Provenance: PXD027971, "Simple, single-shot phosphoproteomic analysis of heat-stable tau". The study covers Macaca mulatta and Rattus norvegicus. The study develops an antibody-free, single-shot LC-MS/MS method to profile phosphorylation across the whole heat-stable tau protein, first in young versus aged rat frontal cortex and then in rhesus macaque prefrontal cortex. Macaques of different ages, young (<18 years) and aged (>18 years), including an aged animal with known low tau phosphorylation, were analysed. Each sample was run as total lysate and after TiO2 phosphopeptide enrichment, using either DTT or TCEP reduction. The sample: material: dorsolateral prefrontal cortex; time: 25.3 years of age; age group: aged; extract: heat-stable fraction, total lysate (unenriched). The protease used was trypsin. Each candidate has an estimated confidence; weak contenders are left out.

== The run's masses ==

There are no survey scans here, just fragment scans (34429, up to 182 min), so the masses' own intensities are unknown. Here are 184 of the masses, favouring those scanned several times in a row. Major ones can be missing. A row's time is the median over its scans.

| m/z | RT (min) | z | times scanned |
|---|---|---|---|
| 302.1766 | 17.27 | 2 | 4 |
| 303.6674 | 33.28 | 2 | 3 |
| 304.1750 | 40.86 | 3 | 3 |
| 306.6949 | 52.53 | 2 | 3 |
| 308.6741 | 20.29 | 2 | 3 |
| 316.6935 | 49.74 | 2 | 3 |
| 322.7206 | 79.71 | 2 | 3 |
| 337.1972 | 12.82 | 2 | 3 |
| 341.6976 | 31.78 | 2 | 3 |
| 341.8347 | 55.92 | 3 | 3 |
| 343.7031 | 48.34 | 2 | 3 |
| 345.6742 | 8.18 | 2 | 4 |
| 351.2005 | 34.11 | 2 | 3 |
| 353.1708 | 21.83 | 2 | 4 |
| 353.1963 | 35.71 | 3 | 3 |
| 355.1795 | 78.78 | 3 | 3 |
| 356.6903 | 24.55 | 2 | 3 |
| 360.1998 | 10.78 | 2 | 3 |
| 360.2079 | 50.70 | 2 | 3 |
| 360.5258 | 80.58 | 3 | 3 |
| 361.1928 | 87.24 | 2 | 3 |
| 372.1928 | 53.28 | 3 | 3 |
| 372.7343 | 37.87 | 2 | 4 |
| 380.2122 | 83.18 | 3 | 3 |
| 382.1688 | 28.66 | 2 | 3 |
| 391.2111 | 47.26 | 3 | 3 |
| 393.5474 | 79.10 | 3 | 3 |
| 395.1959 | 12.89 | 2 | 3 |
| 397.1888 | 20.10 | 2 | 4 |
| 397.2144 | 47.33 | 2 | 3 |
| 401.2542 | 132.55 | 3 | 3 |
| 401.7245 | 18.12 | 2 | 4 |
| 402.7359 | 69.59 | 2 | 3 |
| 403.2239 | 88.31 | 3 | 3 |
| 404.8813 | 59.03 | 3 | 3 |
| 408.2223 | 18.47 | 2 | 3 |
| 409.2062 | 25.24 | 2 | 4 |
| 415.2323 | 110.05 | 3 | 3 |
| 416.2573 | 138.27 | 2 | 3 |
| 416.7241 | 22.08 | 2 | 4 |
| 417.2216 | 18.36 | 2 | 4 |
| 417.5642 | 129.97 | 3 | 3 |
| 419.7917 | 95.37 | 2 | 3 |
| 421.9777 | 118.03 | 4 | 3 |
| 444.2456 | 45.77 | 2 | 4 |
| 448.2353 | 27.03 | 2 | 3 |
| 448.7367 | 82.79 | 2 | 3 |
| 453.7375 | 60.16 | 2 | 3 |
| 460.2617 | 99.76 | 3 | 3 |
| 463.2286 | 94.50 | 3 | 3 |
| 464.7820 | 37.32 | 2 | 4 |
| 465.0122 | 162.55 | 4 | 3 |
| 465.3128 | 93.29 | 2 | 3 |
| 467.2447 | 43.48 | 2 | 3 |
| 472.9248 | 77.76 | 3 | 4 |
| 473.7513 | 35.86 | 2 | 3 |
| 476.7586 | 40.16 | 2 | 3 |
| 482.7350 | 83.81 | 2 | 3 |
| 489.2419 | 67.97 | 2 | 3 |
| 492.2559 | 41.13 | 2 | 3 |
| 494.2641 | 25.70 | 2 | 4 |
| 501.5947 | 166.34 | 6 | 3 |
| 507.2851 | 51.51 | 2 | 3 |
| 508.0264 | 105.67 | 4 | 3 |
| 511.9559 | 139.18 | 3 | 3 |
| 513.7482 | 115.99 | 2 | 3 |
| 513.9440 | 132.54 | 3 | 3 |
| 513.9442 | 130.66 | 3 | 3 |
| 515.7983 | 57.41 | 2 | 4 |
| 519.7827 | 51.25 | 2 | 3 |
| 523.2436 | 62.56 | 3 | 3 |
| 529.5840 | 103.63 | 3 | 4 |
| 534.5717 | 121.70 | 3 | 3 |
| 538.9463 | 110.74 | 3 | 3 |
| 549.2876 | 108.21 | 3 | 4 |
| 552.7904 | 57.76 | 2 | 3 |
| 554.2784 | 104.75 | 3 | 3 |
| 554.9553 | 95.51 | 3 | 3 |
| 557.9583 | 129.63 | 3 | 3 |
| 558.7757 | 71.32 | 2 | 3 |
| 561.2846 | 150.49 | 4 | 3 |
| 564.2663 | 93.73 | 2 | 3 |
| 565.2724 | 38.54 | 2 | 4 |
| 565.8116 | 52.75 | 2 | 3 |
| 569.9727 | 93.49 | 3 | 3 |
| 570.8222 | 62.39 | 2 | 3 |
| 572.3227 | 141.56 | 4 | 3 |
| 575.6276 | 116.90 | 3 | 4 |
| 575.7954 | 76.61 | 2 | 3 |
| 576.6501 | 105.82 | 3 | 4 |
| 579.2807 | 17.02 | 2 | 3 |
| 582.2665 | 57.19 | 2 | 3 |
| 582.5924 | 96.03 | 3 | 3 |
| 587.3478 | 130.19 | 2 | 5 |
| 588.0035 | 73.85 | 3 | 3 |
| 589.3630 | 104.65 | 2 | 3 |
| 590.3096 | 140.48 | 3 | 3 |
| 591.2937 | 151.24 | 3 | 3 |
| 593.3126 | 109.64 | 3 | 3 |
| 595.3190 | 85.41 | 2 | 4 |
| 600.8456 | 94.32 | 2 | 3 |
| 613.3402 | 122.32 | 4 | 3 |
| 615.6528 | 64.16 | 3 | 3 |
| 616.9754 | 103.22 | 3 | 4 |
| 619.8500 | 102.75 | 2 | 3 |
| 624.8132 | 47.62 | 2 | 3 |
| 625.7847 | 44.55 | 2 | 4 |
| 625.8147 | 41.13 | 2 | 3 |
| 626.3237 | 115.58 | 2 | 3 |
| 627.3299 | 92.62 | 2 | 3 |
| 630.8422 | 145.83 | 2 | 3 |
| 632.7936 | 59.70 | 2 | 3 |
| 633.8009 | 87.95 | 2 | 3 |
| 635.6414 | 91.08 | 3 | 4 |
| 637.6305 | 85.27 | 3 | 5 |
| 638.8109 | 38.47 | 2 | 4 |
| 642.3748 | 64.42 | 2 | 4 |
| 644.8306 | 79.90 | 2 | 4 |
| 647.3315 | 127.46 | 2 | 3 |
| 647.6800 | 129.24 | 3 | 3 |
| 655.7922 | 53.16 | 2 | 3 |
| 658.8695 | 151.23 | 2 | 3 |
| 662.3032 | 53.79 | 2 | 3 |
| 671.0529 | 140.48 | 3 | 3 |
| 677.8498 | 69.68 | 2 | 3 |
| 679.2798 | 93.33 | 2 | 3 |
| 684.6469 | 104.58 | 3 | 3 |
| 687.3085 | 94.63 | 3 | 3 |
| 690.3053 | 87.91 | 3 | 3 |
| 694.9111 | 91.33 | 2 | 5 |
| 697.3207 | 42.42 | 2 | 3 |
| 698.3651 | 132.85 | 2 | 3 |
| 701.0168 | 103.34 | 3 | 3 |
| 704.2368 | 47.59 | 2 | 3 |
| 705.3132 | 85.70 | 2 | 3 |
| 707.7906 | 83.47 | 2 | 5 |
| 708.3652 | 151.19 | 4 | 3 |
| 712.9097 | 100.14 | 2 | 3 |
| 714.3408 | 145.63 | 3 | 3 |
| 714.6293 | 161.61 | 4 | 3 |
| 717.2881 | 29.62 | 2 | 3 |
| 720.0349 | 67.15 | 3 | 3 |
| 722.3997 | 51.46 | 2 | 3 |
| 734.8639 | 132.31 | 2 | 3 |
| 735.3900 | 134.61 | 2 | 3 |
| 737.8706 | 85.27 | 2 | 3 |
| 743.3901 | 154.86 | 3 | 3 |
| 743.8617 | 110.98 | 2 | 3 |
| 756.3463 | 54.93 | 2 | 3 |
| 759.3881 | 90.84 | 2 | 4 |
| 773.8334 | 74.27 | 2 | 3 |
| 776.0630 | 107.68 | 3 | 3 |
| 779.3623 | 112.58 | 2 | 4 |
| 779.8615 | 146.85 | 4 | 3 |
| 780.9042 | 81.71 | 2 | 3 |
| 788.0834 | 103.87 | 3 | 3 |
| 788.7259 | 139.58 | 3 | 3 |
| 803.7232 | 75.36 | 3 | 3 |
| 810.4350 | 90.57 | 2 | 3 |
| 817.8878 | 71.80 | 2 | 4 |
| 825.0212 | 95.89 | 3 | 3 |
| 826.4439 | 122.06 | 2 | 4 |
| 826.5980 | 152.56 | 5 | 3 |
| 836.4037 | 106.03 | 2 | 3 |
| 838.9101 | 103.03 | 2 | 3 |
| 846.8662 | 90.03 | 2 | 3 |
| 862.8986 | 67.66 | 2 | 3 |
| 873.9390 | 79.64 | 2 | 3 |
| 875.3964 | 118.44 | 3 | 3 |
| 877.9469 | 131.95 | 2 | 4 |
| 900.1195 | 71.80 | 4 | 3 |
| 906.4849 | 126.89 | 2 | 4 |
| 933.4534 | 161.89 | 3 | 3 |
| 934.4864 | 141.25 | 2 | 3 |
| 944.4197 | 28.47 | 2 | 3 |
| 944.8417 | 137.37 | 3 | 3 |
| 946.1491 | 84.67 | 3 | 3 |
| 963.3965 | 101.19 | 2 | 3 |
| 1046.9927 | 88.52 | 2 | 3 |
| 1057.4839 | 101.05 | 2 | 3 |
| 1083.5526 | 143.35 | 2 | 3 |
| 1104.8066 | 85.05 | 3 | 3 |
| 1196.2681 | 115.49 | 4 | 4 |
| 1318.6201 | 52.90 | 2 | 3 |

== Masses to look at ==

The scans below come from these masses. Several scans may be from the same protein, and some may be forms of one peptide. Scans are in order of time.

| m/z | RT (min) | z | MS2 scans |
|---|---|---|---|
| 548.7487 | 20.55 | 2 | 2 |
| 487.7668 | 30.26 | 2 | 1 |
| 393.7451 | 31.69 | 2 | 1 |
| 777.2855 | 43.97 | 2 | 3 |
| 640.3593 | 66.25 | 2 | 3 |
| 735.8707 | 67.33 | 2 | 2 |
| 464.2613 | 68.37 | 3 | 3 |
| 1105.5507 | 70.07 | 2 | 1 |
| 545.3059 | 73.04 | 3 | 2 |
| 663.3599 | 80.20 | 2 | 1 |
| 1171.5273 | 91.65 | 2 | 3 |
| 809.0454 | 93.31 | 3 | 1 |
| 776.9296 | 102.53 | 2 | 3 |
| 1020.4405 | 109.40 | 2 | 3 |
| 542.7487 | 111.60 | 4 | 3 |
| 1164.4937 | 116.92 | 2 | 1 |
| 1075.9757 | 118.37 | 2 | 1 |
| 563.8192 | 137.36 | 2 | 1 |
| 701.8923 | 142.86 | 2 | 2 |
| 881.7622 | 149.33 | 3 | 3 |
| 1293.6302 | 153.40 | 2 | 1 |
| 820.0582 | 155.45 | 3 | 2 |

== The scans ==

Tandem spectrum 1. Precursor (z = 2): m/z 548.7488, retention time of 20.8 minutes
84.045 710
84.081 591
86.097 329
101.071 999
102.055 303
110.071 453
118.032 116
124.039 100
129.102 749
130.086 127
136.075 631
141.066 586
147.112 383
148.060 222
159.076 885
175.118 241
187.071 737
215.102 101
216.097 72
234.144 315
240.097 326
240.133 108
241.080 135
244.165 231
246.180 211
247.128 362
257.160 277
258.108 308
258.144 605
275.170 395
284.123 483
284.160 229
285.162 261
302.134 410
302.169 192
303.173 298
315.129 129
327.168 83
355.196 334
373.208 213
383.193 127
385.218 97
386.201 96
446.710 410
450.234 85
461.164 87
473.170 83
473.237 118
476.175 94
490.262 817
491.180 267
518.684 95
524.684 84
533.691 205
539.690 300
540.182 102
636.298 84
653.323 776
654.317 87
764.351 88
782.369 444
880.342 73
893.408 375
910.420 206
ID: GEQEYSQQK (confidence 0.99)
From: Chromogranin-A (CHGA, H9FPA7)
Labelled peaks:
immonium Q 101.071
a(2) 159.076
y(4) 490.262
y(5) 653.323
y(1)-H2O 129.102
b(2) 187.071
immonium E-H2O 84.045
immonium Y 136.075
y(2)-NH3 258.144
immonium K-NH3 84.081
y(6) 782.369
y(7)-H2O++ 446.710
y(2) 275.170
y(1) 147.112
y(7)-NH3 893.408
immonium E 102.055
y(2)-H2O 257.160
y(7) 910.420
b(3) 315.129
y(1)-NH3 130.086
y(4)-NH3 473.237
y(3)-H2O 385.218
y(3)-NH3 386.201
y(6)-H2O 764.351
y(5)-NH3 636.298
y(5)++ 327.168

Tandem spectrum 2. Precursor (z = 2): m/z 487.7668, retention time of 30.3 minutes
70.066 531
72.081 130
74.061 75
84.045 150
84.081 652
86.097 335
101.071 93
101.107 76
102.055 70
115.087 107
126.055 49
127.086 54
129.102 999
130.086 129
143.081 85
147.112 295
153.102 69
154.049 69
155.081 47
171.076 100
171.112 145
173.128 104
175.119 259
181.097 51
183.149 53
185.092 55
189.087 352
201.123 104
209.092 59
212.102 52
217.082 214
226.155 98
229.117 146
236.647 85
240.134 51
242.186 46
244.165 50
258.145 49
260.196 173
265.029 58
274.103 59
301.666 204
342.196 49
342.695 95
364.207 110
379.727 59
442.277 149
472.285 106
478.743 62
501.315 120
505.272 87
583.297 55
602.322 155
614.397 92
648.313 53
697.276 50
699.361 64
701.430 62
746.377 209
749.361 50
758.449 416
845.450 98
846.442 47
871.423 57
ID: SEGSLTRPK (confidence 0.99)
From: Complexin-1 (CPLX1, H9FP10)
Labelled peaks:
y(1)-H2O 129.102
immonium K-NH3 84.081
immonium P 70.066
y(7) 758.449
a(2) 189.087
immonium L/I 86.097
y(1) 147.112
b(2) 217.082
immonium E-H2O 84.045
y(1)-NH3 130.086
y(4) 501.315
y(2)-H2O 226.155
y(5) 614.397
immonium K 101.107
immonium T 74.061
immonium E 102.055
y(6) 701.430
b(3) 274.103
y(7)++ 379.727
int(GSL-H2O) 240.134
y(2) 244.165
int(GSL) 258.145

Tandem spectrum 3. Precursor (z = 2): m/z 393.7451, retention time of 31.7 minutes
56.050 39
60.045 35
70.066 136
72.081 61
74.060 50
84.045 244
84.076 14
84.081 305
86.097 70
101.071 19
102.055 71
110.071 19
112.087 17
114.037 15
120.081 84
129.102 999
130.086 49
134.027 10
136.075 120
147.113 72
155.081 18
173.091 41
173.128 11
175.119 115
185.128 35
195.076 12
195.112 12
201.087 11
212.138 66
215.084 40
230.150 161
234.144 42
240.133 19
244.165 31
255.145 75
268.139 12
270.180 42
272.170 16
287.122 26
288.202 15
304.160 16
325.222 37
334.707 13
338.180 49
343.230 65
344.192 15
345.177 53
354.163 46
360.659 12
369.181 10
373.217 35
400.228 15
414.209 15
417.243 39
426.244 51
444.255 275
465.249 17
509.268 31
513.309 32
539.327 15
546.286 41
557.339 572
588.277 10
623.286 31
ID: TKIATPR (confidence 0.99)
From: Microtubule-associated protein tau (MAPT, P57786)
Labelled peaks:
y(5) 557.339
immonium K-NH3 84.081
y(4) 444.255
b(2) 230.150
immonium P 70.066
y(1) 175.119
y(2)-NH3 255.145
immonium L/I 86.097
b(2)-H2O 212.138
b(3) 343.230
y(4)-H2O 426.244
a(1) 74.060
b(3)-H2O 325.222
y(3) 373.217
immonium R-NH3 112.087
y(2) 272.170
y(5)-H2O 539.327
y(6)-NH3++ 334.707

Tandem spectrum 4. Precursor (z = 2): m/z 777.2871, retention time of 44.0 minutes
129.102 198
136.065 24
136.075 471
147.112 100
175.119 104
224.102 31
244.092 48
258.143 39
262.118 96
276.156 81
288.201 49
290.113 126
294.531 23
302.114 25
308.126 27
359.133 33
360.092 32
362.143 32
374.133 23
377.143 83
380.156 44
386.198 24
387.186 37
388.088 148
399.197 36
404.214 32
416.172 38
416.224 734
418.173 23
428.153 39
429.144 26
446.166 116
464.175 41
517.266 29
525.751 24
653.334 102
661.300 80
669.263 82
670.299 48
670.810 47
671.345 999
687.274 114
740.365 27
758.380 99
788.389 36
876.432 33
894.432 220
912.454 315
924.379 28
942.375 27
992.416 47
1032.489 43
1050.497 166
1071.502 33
ID: S(ph)GYSSPGS(ph)PGTPGSR (confidence 0.30); or SGYS(ph)SPGS(ph)PGTPGSR (confidence 0.30); or SGYS(ph)S(ph)PGSPGTPGSR (confidence 0.15); or SGYSS(ph)PGS(ph)PGTPGSR (confidence 0.15); or none of these (confidence 0.10)
Positional isomers that this scan does not fully resolve.
From: Microtubule-associated protein tau (MAPT, P57786)
Labelled peaks (first sequence):
y(7) 671.345
y(4) 416.224
immonium Y 136.075
y(10)-H3PO4 894.432
b(3) 388.088
b(3)-H3PO4 290.113
y(1) 175.119
y(7)-H2O 653.334
b(4)-H3PO4 377.143
y(10) 992.416
b(5)-H3PO4 464.175
y(4)-NH3 399.197
a(3) 360.092
y(5) 517.266
int(GYS) 308.126
y(8)-H3PO4 740.365

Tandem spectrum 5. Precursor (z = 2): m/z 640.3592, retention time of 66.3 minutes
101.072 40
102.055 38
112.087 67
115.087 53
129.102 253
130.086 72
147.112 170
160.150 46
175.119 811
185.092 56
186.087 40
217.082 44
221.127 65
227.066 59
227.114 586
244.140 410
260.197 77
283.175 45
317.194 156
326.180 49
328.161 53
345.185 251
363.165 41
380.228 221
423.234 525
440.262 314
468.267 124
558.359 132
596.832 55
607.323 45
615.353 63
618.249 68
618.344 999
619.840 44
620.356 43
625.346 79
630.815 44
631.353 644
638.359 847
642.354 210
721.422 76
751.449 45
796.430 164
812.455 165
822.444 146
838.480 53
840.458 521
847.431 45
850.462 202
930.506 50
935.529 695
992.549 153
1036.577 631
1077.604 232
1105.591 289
ID: SRTPSLPTPPAR (confidence 0.99)
From: Microtubule-associated protein tau (MAPT, P57786)
Labelled peaks:
y(6) 638.359
y(1) 175.119
y(9) 935.529
precursor-H2O++ 631.353
y(10) 1036.577
b(2)-NH3 227.114
y(4)-NH3 423.234
b(8) 840.458
b(2) 244.140
y(4) 440.262
b(11) 1105.591
b(3) 345.185
a(11) 1077.604
b(6) 642.354
a(8) 812.455
a(3) 317.194
b(8)-H2O 822.444
y(9)++ 468.267
immonium R-NH3 112.087
int(PS) 185.092
y(11)++ 596.832
b(3)-NH3 328.161
y(8) 838.480
y(3)-NH3 326.180
y(7) 751.449
y(6)-H2O 620.356

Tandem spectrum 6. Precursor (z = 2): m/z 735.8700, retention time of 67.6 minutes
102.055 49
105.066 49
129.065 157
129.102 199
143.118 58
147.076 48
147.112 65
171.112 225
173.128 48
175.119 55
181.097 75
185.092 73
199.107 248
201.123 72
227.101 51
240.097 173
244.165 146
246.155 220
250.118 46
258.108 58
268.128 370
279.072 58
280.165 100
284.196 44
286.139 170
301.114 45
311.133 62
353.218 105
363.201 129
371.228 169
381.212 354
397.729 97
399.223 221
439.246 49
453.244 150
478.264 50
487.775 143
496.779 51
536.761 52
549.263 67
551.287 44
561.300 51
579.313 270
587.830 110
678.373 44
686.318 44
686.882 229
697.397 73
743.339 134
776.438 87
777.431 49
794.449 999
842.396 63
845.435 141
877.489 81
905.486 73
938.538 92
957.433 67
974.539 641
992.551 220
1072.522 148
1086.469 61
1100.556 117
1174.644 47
ID: TPSLPT(ph)PPAREPK (confidence 0.99)
From: Microtubule-associated protein tau (MAPT, P57786)
Labelled peaks:
y(7) 794.449
y(9)-H3PO4 974.539
b(3)-H2O 268.128
b(4)-H2O 381.212
b(6)-H3PO4 579.313
b(2) 199.107
precursor-H3PO4++ 686.882
a(2) 171.112
b(4) 399.223
y(1)-H2O 129.102
b(3) 286.139
a(4) 371.228
y(9) 1072.522
y(2) 244.165
y(9)-H3PO4++ 487.775
y(11)-H3PO4++ 587.830
y(7)++ 397.729
y(7)-H2O 776.438
y(8)-H3PO4 877.489
b(2)-H2O 181.097
int(PS) 185.092
y(6) 697.397
int(SL) 201.123
y(1) 147.112
int(PT(ph)) 279.072
y(9)++ 536.761
int(EP) 227.101
b(5)-H2O 478.264
immonium E 102.055
y(8)-H3PO4++ 439.246
int(SL-CO) 173.128
y(11)-H3PO4 1174.644

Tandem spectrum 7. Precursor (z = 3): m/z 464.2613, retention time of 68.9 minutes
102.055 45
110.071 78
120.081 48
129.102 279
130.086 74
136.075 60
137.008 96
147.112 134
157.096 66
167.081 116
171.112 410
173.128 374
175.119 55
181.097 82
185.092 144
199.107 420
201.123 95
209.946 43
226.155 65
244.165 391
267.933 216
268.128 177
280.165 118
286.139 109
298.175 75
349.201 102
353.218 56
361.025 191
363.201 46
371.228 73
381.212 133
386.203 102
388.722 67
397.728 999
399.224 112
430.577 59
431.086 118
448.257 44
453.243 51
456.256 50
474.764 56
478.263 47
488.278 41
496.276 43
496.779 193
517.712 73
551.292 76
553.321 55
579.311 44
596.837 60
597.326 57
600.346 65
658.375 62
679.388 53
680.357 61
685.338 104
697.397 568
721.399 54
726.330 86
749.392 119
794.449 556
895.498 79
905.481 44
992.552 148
Relative to scan 6, the neutral mass is about 79.96 Da lighter. Recurring here: scan 6's b(2), b(3), b(4), y(1), y(2), y(6), y(7) and y(7)++. Shifted by that mass, divided by the ion's charge: that scan's y(9) to 992.552, y(9)++ to 496.779.
ID: TPSLPTPPAREPK (confidence 0.99)
From: Microtubule-associated protein tau (MAPT, P57786)
Labelled peaks:
y(7)++ 397.728
y(6) 697.397
y(7) 794.449
b(2) 199.107
a(2) 171.112
y(2) 244.165
int(SL-CO) 173.128
y(1)-H2O 129.102
y(9)++ 496.779
b(3)-H2O 268.128
y(9) 992.552
int(PS) 185.092
y(1) 147.112
b(4)-H2O 381.212
int(PSL-H2O) 280.165
int(PS-H2O) 167.081
b(4) 399.224
b(3) 286.139
y(6)++ 349.201
int(SL) 201.123
b(2)-H2O 181.097
y(8) 895.498
int(PPARE) 551.292
int(PSL) 298.175
y(1)-NH3 130.086
a(4) 371.228
y(7)-H2O++ 388.722
int(PS-CO) 157.096
y(5) 600.346
y(2)-H2O 226.155
y(11)++ 596.837
y(12)+++ 430.577
b(6) 597.326
y(10)++ 553.321
y(6)-H2O 679.388
b(5)-H2O 478.263
immonium E 102.055
b(6)-H2O 579.311
y(8)++ 448.257
b(5) 496.276

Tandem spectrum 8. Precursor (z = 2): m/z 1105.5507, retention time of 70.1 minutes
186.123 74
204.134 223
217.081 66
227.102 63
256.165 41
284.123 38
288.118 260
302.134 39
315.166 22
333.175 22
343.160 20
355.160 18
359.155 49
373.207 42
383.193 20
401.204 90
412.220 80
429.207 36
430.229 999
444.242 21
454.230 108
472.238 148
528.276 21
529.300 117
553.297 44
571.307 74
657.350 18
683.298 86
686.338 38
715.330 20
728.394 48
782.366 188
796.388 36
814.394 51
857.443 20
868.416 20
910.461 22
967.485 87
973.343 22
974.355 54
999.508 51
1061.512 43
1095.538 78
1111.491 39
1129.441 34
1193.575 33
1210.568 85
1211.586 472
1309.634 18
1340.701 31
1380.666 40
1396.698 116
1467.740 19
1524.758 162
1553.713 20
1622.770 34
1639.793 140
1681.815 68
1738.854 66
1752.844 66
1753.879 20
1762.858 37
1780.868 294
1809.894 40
ID: SEALAVDGAGKPGAEEAQVPEGK (confidence 0.99)
From: Chromogranin-A (CHGA, H9FPA7)
Labelled peaks:
y(4) 430.229
y(12) 1211.586
b(19) 1780.868
b(3) 288.118
y(2) 204.134
y(16) 1524.758
b(5) 472.238
y(17) 1639.793
y(5) 529.300
y(14) 1396.698
b(5)-H2O 454.230
b(4) 401.204
y(4)-H2O 412.220
y(2)-H2O 186.123
b(6) 571.307
b(18) 1681.815
b(2) 217.081
y(18) 1738.854
int(PE) 227.102
b(9) 814.394
b(11) 999.508
y(7) 728.394
b(6)-H2O 553.297
a(4) 373.207
int(ALA) 256.165
y(19) 1809.894
int(PEG) 284.123
b(7) 686.338
b(19)-H2O 1762.858
b(9)-H2O 796.388
y(17)-NH3 1622.770
y(12)-H2O 1193.575
y(3)-H2O 315.166
y(3) 333.175
a(5) 444.242
y(8) 857.443
b(4)-H2O 383.193
int(AVDG) 343.160
y(15) 1467.740
y(6) 657.350
int(PGAE) 355.160

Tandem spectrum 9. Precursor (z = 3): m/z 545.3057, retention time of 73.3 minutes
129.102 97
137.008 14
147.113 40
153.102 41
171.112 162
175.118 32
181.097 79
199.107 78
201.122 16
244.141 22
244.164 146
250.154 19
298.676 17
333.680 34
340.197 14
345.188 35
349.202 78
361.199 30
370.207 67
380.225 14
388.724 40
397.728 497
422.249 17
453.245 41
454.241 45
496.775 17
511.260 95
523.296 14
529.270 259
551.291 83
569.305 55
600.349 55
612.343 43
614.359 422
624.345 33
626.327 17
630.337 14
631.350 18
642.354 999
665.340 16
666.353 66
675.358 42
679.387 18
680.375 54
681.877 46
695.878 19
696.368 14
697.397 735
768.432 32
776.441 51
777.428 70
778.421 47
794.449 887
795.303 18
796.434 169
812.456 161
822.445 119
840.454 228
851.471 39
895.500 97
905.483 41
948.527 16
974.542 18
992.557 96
Compared with scan 7, this peptide measures about 243.13 Da heavier. Shared peaks include scan 7's y(5), y(6), y(6)++, y(7), y(7)++, y(8), y(9) and y(9)++. Shifted by that mass: that scan's b(3) to 529.270 (b(5) here), b(4) to 642.354 (b(6) here), b(6) to 840.454 (b(8) here).
ID: SRTPSLPTPPAREPK (confidence 0.99)
From: Microtubule-associated protein tau (MAPT, P57786)
Labelled peaks:
b(6) 642.354
y(7) 794.449
y(6) 697.397
y(7)++ 397.728
a(6) 614.359
b(5) 529.270
b(8) 840.454
int(TP-CO) 171.112
a(8) 812.456
y(2) 244.164
b(8)-H2O 822.445
y(1)-H2O 129.102
y(8) 895.500
y(9) 992.557
b(5)-H2O 511.260
int(PPARE) 551.291
int(TP-H2O) 181.097
int(TP) 199.107
y(6)++ 349.202
y(7)-NH3 777.428
b(7)++ 370.207
y(5) 600.349
y(6)-NH3 680.375
y(7)-H2O 776.441
int(PARE) 454.241
y(7)-H2O++ 388.724
y(1) 147.113
b(3) 345.188
b(6)-H2O 624.345
b(7)-H2O++ 361.199
b(2) 244.141
b(13)++ 695.878
b(12)++ 631.350
y(9)-H2O 974.542
y(6)-H2O 679.387
y(9)++ 496.775
int(PPAR) 422.249
int(SL) 201.122
y(6)-H2O++ 340.197

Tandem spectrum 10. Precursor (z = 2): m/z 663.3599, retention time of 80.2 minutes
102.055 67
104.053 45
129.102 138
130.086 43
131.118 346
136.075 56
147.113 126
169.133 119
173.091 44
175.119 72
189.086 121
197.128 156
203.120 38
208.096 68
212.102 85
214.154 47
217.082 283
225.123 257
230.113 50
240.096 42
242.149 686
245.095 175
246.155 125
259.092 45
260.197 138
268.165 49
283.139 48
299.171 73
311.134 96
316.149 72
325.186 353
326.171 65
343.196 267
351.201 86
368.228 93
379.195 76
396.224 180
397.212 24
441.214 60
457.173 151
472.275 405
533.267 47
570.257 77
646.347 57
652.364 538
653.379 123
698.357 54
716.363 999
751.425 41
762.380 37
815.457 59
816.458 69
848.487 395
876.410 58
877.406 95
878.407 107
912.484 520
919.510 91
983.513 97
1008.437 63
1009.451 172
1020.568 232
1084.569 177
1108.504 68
ID: LQTAPVPM(ox)PDLK (confidence 0.99)
From: Microtubule-associated protein tau (MAPT, P57786)
Labelled peaks:
y(6) 716.363
b(2) 242.149
y(6)-CH4SO 652.364
y(8) 912.484
y(4) 472.275
y(8)-CH4SO 848.487
b(3)-H2O 325.186
b(3) 343.196
b(2)-NH3 225.123
y(10)-CH4SO 1020.568
b(4)-H2O 396.224
y(10) 1084.569
int(PM(ox)) 245.095
int(PV) 197.128
int(PM(ox)PD) 457.173
y(2) 260.197
y(1)-H2O 129.102
y(1) 147.113
int(PV-CO) 169.133
y(9) 983.513
int(QT-H2O) 212.102
int(PM(ox)PDL) 570.257
b(3)-NH3 326.171
int(PVPM(ox)) 441.214
y(6)-H2O 698.357
int(QT) 230.113
int(APV) 268.165
a(2) 214.154
immonium M 104.053
int(TA) 173.091
y(1)-NH3 130.086

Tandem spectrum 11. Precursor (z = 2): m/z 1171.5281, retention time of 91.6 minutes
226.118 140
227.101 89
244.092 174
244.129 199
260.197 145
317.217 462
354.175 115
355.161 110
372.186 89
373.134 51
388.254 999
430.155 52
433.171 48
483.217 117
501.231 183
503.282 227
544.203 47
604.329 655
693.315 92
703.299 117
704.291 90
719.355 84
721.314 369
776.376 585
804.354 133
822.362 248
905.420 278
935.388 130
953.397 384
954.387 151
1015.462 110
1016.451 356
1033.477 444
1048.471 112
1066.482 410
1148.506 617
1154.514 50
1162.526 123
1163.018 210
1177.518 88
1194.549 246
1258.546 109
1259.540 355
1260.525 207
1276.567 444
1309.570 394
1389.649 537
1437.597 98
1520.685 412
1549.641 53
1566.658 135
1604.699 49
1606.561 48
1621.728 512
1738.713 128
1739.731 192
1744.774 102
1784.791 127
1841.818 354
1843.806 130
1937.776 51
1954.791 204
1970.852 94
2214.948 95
ID: KDQEGYTMLQDQEGDTDAGLK (confidence 0.99)
From: Microtubule-associated protein tau (MAPT, P57786)
Labelled peaks:
y(4) 388.254
y(6) 604.329
y(11) 1148.506
y(8) 776.376
y(13) 1389.649
y(15) 1621.728
y(3) 317.217
y(12) 1276.567
y(10) 1033.477
y(14) 1520.685
b(9) 1066.482
b(11) 1309.570
b(8) 953.397
b(6) 721.314
y(10)-NH3 1016.451
y(12)-NH3 1259.540
y(17) 1841.818
y(9) 905.420
b(7) 822.362
b(10) 1194.549
y(5) 503.282
precursor-NH3++ 1163.018
b(17) 1954.791
b(2) 244.129
b(15) M+1 1739.731
b(4) 501.231
int(DQ) 244.092
y(2) 260.197
b(2)-H2O 226.118
b(13) 1566.658
b(7)-H2O 804.354
b(8)-H2O 935.388
b(15) 1738.713
y(16) 1784.791
precursor-H2O++ 1162.526
b(6)-H2O 703.299
b(4)-H2O 483.217
b(3)-H2O 354.175
b(9)-H2O 1048.471
b(3)-NH3 355.161
y(10)-H2O 1015.462
y(12)-H2O 1258.546
y(18) 1970.852
a(6) 693.315
b(6)-NH3 704.291
b(3) 372.186
b(2)-NH3 227.101
b(10)-NH3 1177.518
y(7) 719.355
b(13)-NH3 1549.641
int(DQEG) 430.155
int(DQE) 373.134
b(17)-NH3 1937.776
y(15)-NH3 1604.699

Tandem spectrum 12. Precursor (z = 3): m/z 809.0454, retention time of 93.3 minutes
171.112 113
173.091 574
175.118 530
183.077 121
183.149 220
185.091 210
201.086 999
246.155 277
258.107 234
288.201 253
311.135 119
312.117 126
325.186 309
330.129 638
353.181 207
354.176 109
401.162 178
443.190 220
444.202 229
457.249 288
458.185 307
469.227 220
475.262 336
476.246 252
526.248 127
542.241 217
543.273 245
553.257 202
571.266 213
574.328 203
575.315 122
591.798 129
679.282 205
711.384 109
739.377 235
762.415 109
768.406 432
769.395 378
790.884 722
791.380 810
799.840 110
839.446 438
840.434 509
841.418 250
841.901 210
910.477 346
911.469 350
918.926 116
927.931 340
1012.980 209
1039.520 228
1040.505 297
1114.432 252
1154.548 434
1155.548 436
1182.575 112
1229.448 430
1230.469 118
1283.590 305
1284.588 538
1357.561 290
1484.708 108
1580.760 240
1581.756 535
ID: AEEAGIGDTPSLEDEAAGHVTQ(deam)AR (confidence 0.85); or none of these (confidence 0.15)
From: Microtubule-associated protein tau (MAPT, P57786)
Labelled peaks:
b(2) 201.086
y(15)++ 791.380
b(3) 330.129
a(2) 173.091
y(12) 1284.588
y(15) 1581.756
y(1) 175.118
y(8) 840.434
y(11) 1155.548
y(7) 769.395
y(9) 911.469
y(18)++ 927.931
b(5) 458.185
y(10) 1040.505
y(2) 246.155
y(4) 476.246
int(EAG) 258.107
b(6) 571.266
int(PS) 185.091
y(16)++ 841.901
y(20)++ 1012.980
b(6)-H2O 553.257
b(4) 401.162
b(3)-H2O 312.117
y(5) 575.315
b(2)-H2O 183.077
y(18)-H2O++ 918.926
int(GI) 171.112
y(14) 1484.708

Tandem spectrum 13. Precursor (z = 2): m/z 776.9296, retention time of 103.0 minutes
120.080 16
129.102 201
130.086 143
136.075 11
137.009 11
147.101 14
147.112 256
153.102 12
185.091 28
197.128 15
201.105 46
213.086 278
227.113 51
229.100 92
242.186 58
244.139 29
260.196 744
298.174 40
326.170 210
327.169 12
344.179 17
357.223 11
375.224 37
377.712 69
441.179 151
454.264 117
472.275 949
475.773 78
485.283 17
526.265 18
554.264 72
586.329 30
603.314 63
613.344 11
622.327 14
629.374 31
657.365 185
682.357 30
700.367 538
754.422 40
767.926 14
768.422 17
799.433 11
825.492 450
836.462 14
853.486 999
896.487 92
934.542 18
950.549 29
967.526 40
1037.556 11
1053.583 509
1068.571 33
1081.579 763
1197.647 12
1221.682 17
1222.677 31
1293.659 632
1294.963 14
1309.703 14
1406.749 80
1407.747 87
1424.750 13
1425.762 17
Compared with scan 10, this peptide measures about 227.14 Da heavier. Recurring here: scan 10's y(1), y(2) and y(4).
ID: SRLQTAPVPMPDLK (confidence 0.99)
From: Microtubule-associated protein tau (MAPT, P57786)
Labelled peaks:
b(8) 853.486
y(4) 472.275
b(10) 1081.579
y(2) 260.196
b(12) 1293.659
y(6) 700.367
a(10) 1053.583
a(8) 825.492
int(PD) 213.086
y(1) 147.112
int(PDL) 326.170
y(1)-H2O 129.102
b(6) 657.365
int(PMPD) 441.179
y(1)-NH3 130.086
y(4)-H2O 454.264
y(8) 896.487
int(PM) 229.100
b(13) M+1 1407.747
b(13) 1406.749
b(9)++ 475.773
int(PMPDL) 554.264
b(7)++ 377.712
y(5) 603.314
y(2)-H2O 242.186
b(2)-NH3 227.113
int(PM-CO) 201.105
y(9) 967.526
b(7) 754.422
y(3) 375.224
y(10) 1068.571
a(6) 629.374
b(5) 586.329
y(6)-H2O 682.357
b(2) 244.139
int(PD-CO) 185.091
precursor-H2O++ M+1 768.422
b(4) 485.283
int(PV) 197.128
precursor-H2O++ 767.926
y(12) 1309.703
b(8)-NH3 836.462
b(3) 357.223
y(7) 799.433

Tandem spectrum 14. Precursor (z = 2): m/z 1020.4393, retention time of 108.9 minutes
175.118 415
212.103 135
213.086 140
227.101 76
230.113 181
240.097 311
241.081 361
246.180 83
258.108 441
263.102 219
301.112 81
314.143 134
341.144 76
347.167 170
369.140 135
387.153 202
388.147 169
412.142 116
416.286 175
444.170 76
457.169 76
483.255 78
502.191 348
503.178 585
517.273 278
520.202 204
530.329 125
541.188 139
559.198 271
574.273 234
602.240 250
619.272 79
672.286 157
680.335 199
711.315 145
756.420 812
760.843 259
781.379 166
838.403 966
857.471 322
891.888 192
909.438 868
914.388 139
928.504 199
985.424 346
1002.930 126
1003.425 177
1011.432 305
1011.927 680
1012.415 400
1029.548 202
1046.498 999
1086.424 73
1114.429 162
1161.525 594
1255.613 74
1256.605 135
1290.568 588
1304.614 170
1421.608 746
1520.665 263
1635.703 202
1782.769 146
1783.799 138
ID: QEFDVMEDHAGTYGLGDR (confidence 0.99)
From: Microtubule-associated protein tau (MAPT, P57786)
Labelled peaks:
y(10) 1046.498
y(8) 838.403
y(9) 909.438
y(13) 1421.608
precursor-NH3++ 1011.927
y(11) 1161.525
y(12) 1290.568
b(4)-NH3 503.178
b(2) 258.108
y(1) 175.118
b(2)-NH3 241.081
b(4)-H2O 502.191
b(2)-H2O 240.097
precursor-H2O++ 1011.432
y(5) 517.273
y(14) 1520.665
y(14)++ 760.843
b(5)-NH3 602.240
int(FD) 263.102
b(4) 520.202
y(15) 1635.703
y(6) 680.335
y(16)++ 891.888
a(2) 230.113
y(3) 347.167
b(3)-NH3 388.147
y(7) 781.379
y(16) 1782.769
y(13)++ 711.315
b(5) 619.272

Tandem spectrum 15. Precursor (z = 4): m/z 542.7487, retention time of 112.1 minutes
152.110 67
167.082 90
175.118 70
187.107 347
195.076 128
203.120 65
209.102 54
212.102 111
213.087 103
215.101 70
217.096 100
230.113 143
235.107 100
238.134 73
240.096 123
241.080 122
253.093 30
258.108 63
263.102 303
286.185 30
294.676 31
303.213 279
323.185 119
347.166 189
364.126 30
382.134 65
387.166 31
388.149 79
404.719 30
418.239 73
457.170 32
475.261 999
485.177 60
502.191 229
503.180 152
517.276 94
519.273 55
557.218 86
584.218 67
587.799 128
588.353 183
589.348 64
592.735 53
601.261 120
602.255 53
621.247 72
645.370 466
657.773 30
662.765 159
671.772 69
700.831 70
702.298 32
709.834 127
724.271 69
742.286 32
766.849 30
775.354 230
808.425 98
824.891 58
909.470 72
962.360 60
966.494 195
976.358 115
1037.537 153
Against scan 14, the neutral mass is about 128.10 Da heavier. Shared peaks include that scan's b(2). Moved by the same mass: that scan's y(1) to 303.213 (y(2) here), y(3) to 475.261 (y(4) here), y(5) to 645.370 (y(6) here), y(6) to 808.425 (y(7) here), y(7) to 909.470 (y(8) here).
ID: QEFDVMEDHAGTYGLGDRK (confidence 0.99)
From: Microtubule-associated protein tau (MAPT, P57786)
Labelled peaks:
y(4) 475.261
y(6) 645.370
int(DV-CO) 187.107
int(FD) 263.102
y(2) 303.213
y(14)++ 775.354
b(4)-H2O 502.191
y(9) 966.494
y(10) 1037.537
b(4)-NH3 503.180
a(2) 230.113
y(11)++ 587.799
y(13)++ 709.834
b(2)-H2O 240.096
b(2)-NH3 241.080
b(5)-H2O 601.261
y(6)++ 323.185
int(FD-CO) 235.107
y(7) 808.425
b(9)-H2O++ 557.218
b(3)-NH3 388.149
y(3) 418.239
y(4)++ 238.134
b(11)-H2O++ 621.247
y(8) 909.470
int(DV) 215.101
y(13)-H2O++ 700.831
b(12)-H2O++ 671.772
y(2)++ 152.110
int(EDH) 382.134
b(2) 258.108
y(15)++ 824.891
y(10)++ 519.273
int(HA) 209.102
b(10)-H2O++ 592.735
y(5)++ 294.676
b(3)-H2O 387.166
y(7)++ 404.719
y(14)-NH3++ 766.849
int(EDH-H2O) 364.126
y(2)-NH3 286.185
int(DH) 253.093

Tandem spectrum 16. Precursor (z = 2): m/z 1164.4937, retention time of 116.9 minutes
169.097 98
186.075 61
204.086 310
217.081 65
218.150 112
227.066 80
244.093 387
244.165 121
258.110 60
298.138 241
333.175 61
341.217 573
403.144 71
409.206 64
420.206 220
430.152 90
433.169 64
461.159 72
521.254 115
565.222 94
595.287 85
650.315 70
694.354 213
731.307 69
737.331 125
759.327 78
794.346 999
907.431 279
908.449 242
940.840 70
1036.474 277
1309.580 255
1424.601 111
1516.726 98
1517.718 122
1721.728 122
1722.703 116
ID: S(ph)PLQTPAEDGSEELGSETSDAK (confidence 0.55); or SPLQT(ph)PAEDGSEELGSETSDAK (confidence 0.45)
Positional isomers that this scan does not fully resolve.
From: Microtubule-associated protein tau (MAPT, P57786)
Labelled peaks (first sequence):
y(8) 794.346
y(9) 907.431
y(10) 1036.474
y(13) 1309.580
int(PAE) 298.138
y(4) 420.206
y(7) 737.331
y(17) 1721.728
y(5) 521.254
y(2) 218.150
y(14) 1424.601
int(PA) 169.097
int(GSEE) 403.144
int(SE) 217.081
y(3) 333.175

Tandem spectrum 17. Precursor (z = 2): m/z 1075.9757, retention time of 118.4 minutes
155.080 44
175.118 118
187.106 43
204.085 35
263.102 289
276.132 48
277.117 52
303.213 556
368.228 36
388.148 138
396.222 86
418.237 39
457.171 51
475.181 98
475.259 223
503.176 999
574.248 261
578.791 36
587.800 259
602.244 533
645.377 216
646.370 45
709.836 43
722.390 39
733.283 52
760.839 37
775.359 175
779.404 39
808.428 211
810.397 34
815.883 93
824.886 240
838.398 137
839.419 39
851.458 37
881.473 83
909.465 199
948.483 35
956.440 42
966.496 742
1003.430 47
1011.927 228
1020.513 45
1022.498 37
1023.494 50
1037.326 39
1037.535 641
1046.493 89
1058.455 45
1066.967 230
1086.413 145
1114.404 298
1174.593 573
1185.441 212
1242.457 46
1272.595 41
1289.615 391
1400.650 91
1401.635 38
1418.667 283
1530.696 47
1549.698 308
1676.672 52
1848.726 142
Relative to scan 15, the neutral mass is about 17.03 Da lighter. The peaks in common include that scan's y(7), y(8), y(9), y(10), y(11)++, y(13)++, y(14)++ and y(15)++.
ID: (pyro)-QEFDVMEDHAGTYGLGDRK (confidence 0.99)
From: Microtubule-associated protein tau (MAPT, P57786)
Labelled peaks:
b(4) 503.176
y(9) 966.496
y(10) 1037.535
y(11) 1174.593
y(2) 303.213
b(5) 602.244
y(12) 1289.615
y(14) 1549.698
b(9) 1114.404
int(FD) 263.102
y(13) 1418.667
a(5) 574.248
y(11)++ 587.800
y(15)++ 824.886
precursor-H2O++ 1066.967
y(18)-NH3++ 1011.927
y(4) 475.259
b(10) 1185.441
y(7) 808.428
y(8) 909.465
y(14)++ 775.359
a(9) 1086.413
b(17) 1848.726
b(3) 388.148
a(4) 475.181
y(15)-H2O++ 815.883
y(13)-H2O 1400.650
b(15) 1676.672
int(EF) 277.117
b(6) 733.283
b(11) 1242.457
y(10)-NH3 1020.513
y(13)++ 709.836
y(12)-NH3 1272.595
y(3) 418.237
y(13)-NH3 1401.635
y(11)-H2O++ 578.791
y(9)-H2O 948.483

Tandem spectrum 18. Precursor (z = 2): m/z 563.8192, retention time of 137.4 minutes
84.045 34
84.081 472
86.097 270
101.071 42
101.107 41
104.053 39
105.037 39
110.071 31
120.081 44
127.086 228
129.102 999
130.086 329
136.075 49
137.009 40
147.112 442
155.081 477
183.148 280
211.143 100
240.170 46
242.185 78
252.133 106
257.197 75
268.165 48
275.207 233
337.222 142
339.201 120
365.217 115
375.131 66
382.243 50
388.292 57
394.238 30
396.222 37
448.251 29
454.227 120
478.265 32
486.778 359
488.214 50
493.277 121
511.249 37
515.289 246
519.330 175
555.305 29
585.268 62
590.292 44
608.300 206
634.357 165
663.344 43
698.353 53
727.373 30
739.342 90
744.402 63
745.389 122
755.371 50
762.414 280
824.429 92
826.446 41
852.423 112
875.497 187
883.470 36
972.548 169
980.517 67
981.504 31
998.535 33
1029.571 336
ID: PGPLQDMLKK (confidence 0.99)
From: Complexin-1 (CPLX1, H9FP10)
Labelled peaks:
y(1)-H2O 129.102
b(2) 155.081
immonium K-NH3 84.081
y(1) 147.112
y(8)++ 486.778
y(9) 1029.571
y(1)-NH3 130.086
int(PL-CO) 183.148
y(6) 762.414
immonium L/I 86.097
y(9)++ 515.289
y(2) 275.207
a(2) 127.086
b(6) 608.300
y(7) 875.497
y(4) 519.330
y(8) 972.548
y(5) 634.357
a(4) 337.222
y(6)-NH3 745.389
b(5) 493.277
int(PLQ) 339.201
int(PLQD) 454.227
b(4) 365.217
b(8) 852.423
b(3) 252.133
int(PL) 211.143
a(8) 824.429
b(7) 739.342
int(LK) 242.185
y(2)-H2O 257.197
b(9) 980.517
int(QDM) 375.131
y(6)-H2O 744.402
int(PLQDM) 585.268
y(3) 388.292
int(PLQDML) 698.353
int(LQDM) 488.214
int(GPL) 268.165
b(6)-H2O 590.292
immonium Q 101.071
immonium K 101.107
immonium M 104.053
int(GPLQ) 396.222
immonium Q-NH3 84.045
y(8)-NH3++ 478.265
precursor-NH3++ 555.305

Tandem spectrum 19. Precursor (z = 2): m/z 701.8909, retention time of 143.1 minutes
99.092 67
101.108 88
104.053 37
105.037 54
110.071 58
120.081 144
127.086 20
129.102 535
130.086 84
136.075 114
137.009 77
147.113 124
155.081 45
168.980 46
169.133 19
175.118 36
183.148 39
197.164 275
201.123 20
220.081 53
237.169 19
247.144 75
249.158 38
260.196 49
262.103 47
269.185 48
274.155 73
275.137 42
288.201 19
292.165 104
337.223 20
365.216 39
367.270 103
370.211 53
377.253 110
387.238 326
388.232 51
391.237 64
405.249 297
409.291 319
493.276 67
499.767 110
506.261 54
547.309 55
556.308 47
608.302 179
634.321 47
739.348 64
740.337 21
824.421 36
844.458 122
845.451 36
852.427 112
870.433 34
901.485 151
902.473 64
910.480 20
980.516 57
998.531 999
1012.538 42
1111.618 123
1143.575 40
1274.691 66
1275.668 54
ID: KYLPGPLQDMLK (confidence 0.99)
From: Complexin-1 (CPLX1, H9FP10)
Labelled peaks:
y(9) 998.531
y(1)-H2O 129.102
b(3)-H2O 387.238
b(3) 405.249
int(PGPLQD) 608.302
y(8) 901.485
y(1) 147.113
y(10) 1111.618
y(7) 844.458
immonium Y 136.075
y(9)++ 499.767
a(3) 377.253
b(2) 292.165
a(1) 101.108
y(1)-NH3 130.086
b(2)-H2O 274.155
int(PGPLQ) 493.276
y(11) 1274.691
y(3) 391.237
y(9)-H2O 980.516
y(10)-H2O++ 547.309
y(4) 506.261
y(2) 260.196
y(5) 634.321
y(10)++ 556.308
int(PG) 155.081
b(9) 1012.538
b(2)-NH3 275.137
b(10) 1143.575
int(LPGP) 365.216
immonium M 104.053
int(PG-CO) 127.086

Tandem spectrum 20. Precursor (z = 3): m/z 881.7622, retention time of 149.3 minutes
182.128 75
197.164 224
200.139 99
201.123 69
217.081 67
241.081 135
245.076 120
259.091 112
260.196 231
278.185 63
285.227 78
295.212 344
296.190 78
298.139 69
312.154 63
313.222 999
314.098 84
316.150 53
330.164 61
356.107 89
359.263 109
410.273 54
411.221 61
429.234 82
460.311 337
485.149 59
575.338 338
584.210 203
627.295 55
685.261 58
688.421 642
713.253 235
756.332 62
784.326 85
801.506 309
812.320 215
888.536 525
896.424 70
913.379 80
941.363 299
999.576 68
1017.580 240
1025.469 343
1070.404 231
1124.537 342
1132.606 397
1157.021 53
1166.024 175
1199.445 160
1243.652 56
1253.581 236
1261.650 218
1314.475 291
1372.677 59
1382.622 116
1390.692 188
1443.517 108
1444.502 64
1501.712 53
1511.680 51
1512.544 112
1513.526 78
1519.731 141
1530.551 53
ID: KAIPPGC(cam)GDEVEEEDESILDTVIK (confidence 0.99)
From: Complexin-1 (CPLX1, H9FP10)
Labelled peaks:
b(3) 313.222
y(6) 688.421
y(8) 888.536
y(10) 1132.606
b(3)-H2O 295.212
b(10) 1025.469
b(11) 1124.537
y(5) 575.338
y(4) 460.311
y(7) 801.506
y(9) 1017.580
b(12) 1253.581
y(2) 260.196
y(11) 1261.650
int(PPGC(cam)GD) 584.210
y(12) 1390.692
y(21)++ 1166.024
y(13) 1519.731
int(EE-H2O) 241.081
int(DE) 245.076
b(13) 1382.622
int(EE) 259.091
y(3) 359.263
b(2) 200.139
int(SILD) 429.234
b(17)-NH3++ 913.379
a(3) 285.227
b(2)-H2O 182.128
b(9) 896.424
int(DTV-H2O) 298.139
int(SI) 201.123
y(9)-H2O 999.576
int(ES) 217.081
int(ESI-H2O) 312.154
b(14)++ 756.332
int(ESI) 330.164
y(12)-H2O 1372.677
b(12)++ 627.295
b(4) 410.273
int(DTV) 316.150
y(21)-H2O++ 1157.021
y(13)-H2O 1501.712

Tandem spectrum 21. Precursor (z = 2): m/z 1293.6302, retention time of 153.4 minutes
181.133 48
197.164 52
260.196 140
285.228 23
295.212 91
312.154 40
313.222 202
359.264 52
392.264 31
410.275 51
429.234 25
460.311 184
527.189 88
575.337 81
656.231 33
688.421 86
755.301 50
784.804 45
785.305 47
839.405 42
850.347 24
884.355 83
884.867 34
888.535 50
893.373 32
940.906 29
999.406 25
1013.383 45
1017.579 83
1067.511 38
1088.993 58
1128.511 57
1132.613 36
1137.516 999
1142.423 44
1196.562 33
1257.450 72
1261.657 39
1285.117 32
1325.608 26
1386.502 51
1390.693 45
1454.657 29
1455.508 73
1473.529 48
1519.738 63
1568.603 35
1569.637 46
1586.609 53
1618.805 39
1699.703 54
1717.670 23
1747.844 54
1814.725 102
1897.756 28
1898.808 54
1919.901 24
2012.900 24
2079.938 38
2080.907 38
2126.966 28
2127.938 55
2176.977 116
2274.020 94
Relative to scan 20, the neutral mass is about 57.02 Da lighter. Recurring here: scan 20's y(5), y(6), y(8), y(9), y(10), y(11), y(12) and y(13). Moved by the same mass, divided by the ion's charge: scan 20's b(9) to 839.405, b(11) to 1067.511, b(12) to 1196.562, b(13) to 1325.608, y(21)++ to 1137.516.
ID: KAIPPGCGDEVEEEDESILDTVIK (confidence 0.99)
From: Complexin-1 (CPLX1, H9FP10)
Labelled peaks:
y(21)++ 1137.516
b(3) 313.222
y(4) 460.311
y(2) 260.196
y(20) 2176.977
y(21) 2274.020
b(3)-H2O 295.212
int(PPGCGD) 527.189
y(6) 688.421
y(9) 1017.579
y(5) 575.337
y(13) 1519.738
y(20)++ 1088.993
y(21)-H2O++ 1128.511
b(18) 1898.808
y(15) 1747.844
y(3) 359.264
b(4) 410.275
y(8) 888.535
y(12) 1390.693
b(9) 839.405
y(11) 1261.657
y(14) 1618.805
b(11) 1067.511
y(19) 2079.938
y(10) 1132.613
b(17)-NH3++ 884.867
b(12) 1196.562
b(17)++ 893.373
precursor-NH3++ 1285.117
b(4)-H2O 392.264
b(18)-H2O++ 940.906
b(14) 1454.657
b(13) 1325.608
int(SILD) 429.234
y(17) 1919.901
a(3) 285.228

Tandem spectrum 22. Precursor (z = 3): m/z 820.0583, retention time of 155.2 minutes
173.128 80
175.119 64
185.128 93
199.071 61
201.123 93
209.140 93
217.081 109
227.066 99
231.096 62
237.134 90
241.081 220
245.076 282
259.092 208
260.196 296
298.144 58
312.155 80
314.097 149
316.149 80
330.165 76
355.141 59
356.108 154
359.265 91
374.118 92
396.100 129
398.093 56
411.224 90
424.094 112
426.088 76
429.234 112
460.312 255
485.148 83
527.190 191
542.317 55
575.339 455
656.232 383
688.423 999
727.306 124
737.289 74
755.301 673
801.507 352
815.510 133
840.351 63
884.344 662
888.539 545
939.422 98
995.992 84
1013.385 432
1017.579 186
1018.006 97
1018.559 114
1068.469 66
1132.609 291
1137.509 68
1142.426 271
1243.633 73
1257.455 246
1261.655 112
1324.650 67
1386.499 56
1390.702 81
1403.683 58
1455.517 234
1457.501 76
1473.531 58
Against scan 21, the neutral mass is about 128.09 Da lighter. Shared peaks include scan 21's y(5), y(6), y(8), y(9), y(10), y(11), y(12) and y(21)++. Moved by the same mass: scan 21's b(3) to 185.128 (b(2) here), b(11) to 939.422 (b(10) here), b(12) to 1068.469 (b(11) here).
ID: AIPPGCGDEVEEEDESILDTVIK (confidence 0.99)
From: Complexin-1 (CPLX1, H9FP10)
Labelled peaks:
y(6) 688.423
y(8) 888.539
y(5) 575.339
y(7) 801.507
y(2) 260.196
y(10) 1132.609
y(4) 460.312
int(PPGCGD) 527.190
y(9) 1017.579
int(EED-H2O) 356.108
int(SILD) 429.234
y(11) 1261.655
b(10) 939.422
b(2) 185.128
int(EED) 374.118
y(3) 359.265
y(12) 1390.702
int(DTV) 316.149
int(ESI-H2O) 312.155
int(ESI) 330.165
y(11)-H2O 1243.633
y(21)++ 1137.509
b(11) 1068.469
b(9) 840.351
int(PPGC) 355.141

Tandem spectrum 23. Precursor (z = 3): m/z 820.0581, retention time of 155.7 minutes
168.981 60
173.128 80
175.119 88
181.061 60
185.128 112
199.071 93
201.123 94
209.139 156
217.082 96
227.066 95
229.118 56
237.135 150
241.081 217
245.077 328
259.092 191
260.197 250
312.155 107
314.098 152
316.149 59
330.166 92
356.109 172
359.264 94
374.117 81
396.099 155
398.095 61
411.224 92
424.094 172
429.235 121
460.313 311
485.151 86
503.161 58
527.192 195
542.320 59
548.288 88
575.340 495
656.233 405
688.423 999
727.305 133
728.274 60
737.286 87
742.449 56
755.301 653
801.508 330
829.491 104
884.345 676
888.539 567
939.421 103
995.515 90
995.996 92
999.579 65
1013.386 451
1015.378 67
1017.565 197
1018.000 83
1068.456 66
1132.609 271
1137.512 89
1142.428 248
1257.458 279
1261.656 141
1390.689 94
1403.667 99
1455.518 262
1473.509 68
Same precursor as scan 22. Recurring here: that scan's y(5), y(6), y(7), y(8), y(10), y(11), y(12) and y(21)++.
ID: AIPPGCGDEVEEEDESILDTVIK (confidence 0.99)
From: Complexin-1 (CPLX1, H9FP10)
Labelled peaks:
y(6) 688.423
y(8) 888.539
y(5) 575.340
y(7) 801.508
y(4) 460.313
y(10) 1132.609
y(2) 260.197
int(PPGCGD) 527.192
int(EED-H2O) 356.109
y(11) 1261.656
int(SILD) 429.235
b(2) 185.128
int(ESI-H2O) 312.155
b(10) 939.421
y(3) 359.264
y(12) 1390.689
int(ESI) 330.166
y(21)++ 1137.512
int(EED) 374.117
b(11) 1068.456
y(9)-H2O 999.579
int(DTV) 316.149
int(EEED) 503.161

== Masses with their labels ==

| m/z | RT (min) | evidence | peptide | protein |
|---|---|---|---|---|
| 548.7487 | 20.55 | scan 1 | GEQEYSQQK | CHGA |
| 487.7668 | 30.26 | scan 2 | SEGSLTRPK | CPLX1 |
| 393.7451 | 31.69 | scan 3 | TKIATPR | MAPT |
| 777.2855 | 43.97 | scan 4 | S(ph)GYSSPGS(ph)PGTPGSR (site uncertain) | MAPT |
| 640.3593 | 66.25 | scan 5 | SRTPSLPTPPAR | MAPT |
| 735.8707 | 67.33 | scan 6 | TPSLPT(ph)PPAREPK | MAPT |
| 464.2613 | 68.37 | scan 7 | TPSLPTPPAREPK | MAPT |
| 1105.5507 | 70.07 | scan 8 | SEALAVDGAGKPGAEEAQVPEGK | CHGA |
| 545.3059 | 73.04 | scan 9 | SRTPSLPTPPAREPK | MAPT |
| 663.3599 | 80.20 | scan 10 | LQTAPVPM(ox)PDLK | MAPT |
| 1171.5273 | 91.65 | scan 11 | KDQEGYTMLQDQEGDTDAGLK | MAPT |
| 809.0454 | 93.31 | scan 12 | AEEAGIGDTPSLEDEAAGHVTQ(deam)AR | MAPT |
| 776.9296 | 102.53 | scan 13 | SRLQTAPVPMPDLK | MAPT |
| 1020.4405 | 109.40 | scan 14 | QEFDVMEDHAGTYGLGDR | MAPT |
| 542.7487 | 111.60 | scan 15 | QEFDVMEDHAGTYGLGDRK | MAPT |
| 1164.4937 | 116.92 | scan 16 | S(ph)PLQTPAEDGSEELGSETSDAK (site uncertain) | MAPT |
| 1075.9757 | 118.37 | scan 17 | (pyro)-QEFDVMEDHAGTYGLGDRK | MAPT |
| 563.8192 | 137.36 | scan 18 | PGPLQDMLKK | CPLX1 |
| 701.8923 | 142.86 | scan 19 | KYLPGPLQDMLK | CPLX1 |
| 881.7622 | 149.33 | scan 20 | KAIPPGC(cam)GDEVEEEDESILDTVIK | CPLX1 |
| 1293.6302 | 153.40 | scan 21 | KAIPPGCGDEVEEEDESILDTVIK | CPLX1 |
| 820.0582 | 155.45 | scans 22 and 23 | AIPPGCGDEVEEEDESILDTVIK | CPLX1 |

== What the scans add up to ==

- Scans 1 and 8: 2 peptides of Chromogranin-A (CHGA, H9FPA7). These scans cover residues 274-305 of its 458 residues.
- Scans 2, 18, 19, 20, 21, 22 and 23: 5 peptides of Complexin-1 (CPLX1, H9FP10). These scans cover residues 90-134 of its 134 residues.
- Scans 3, 4, 5, 6, 7, 9, 10, 11, 12, 13, 14, 15, 16 and 17: 12 peptides of Microtubule-associated protein tau (MAPT, P57786). These scans cover residues 6-44, 46-67, 103-126, 149-155, 213-242 and 259-272 of its 459 residues.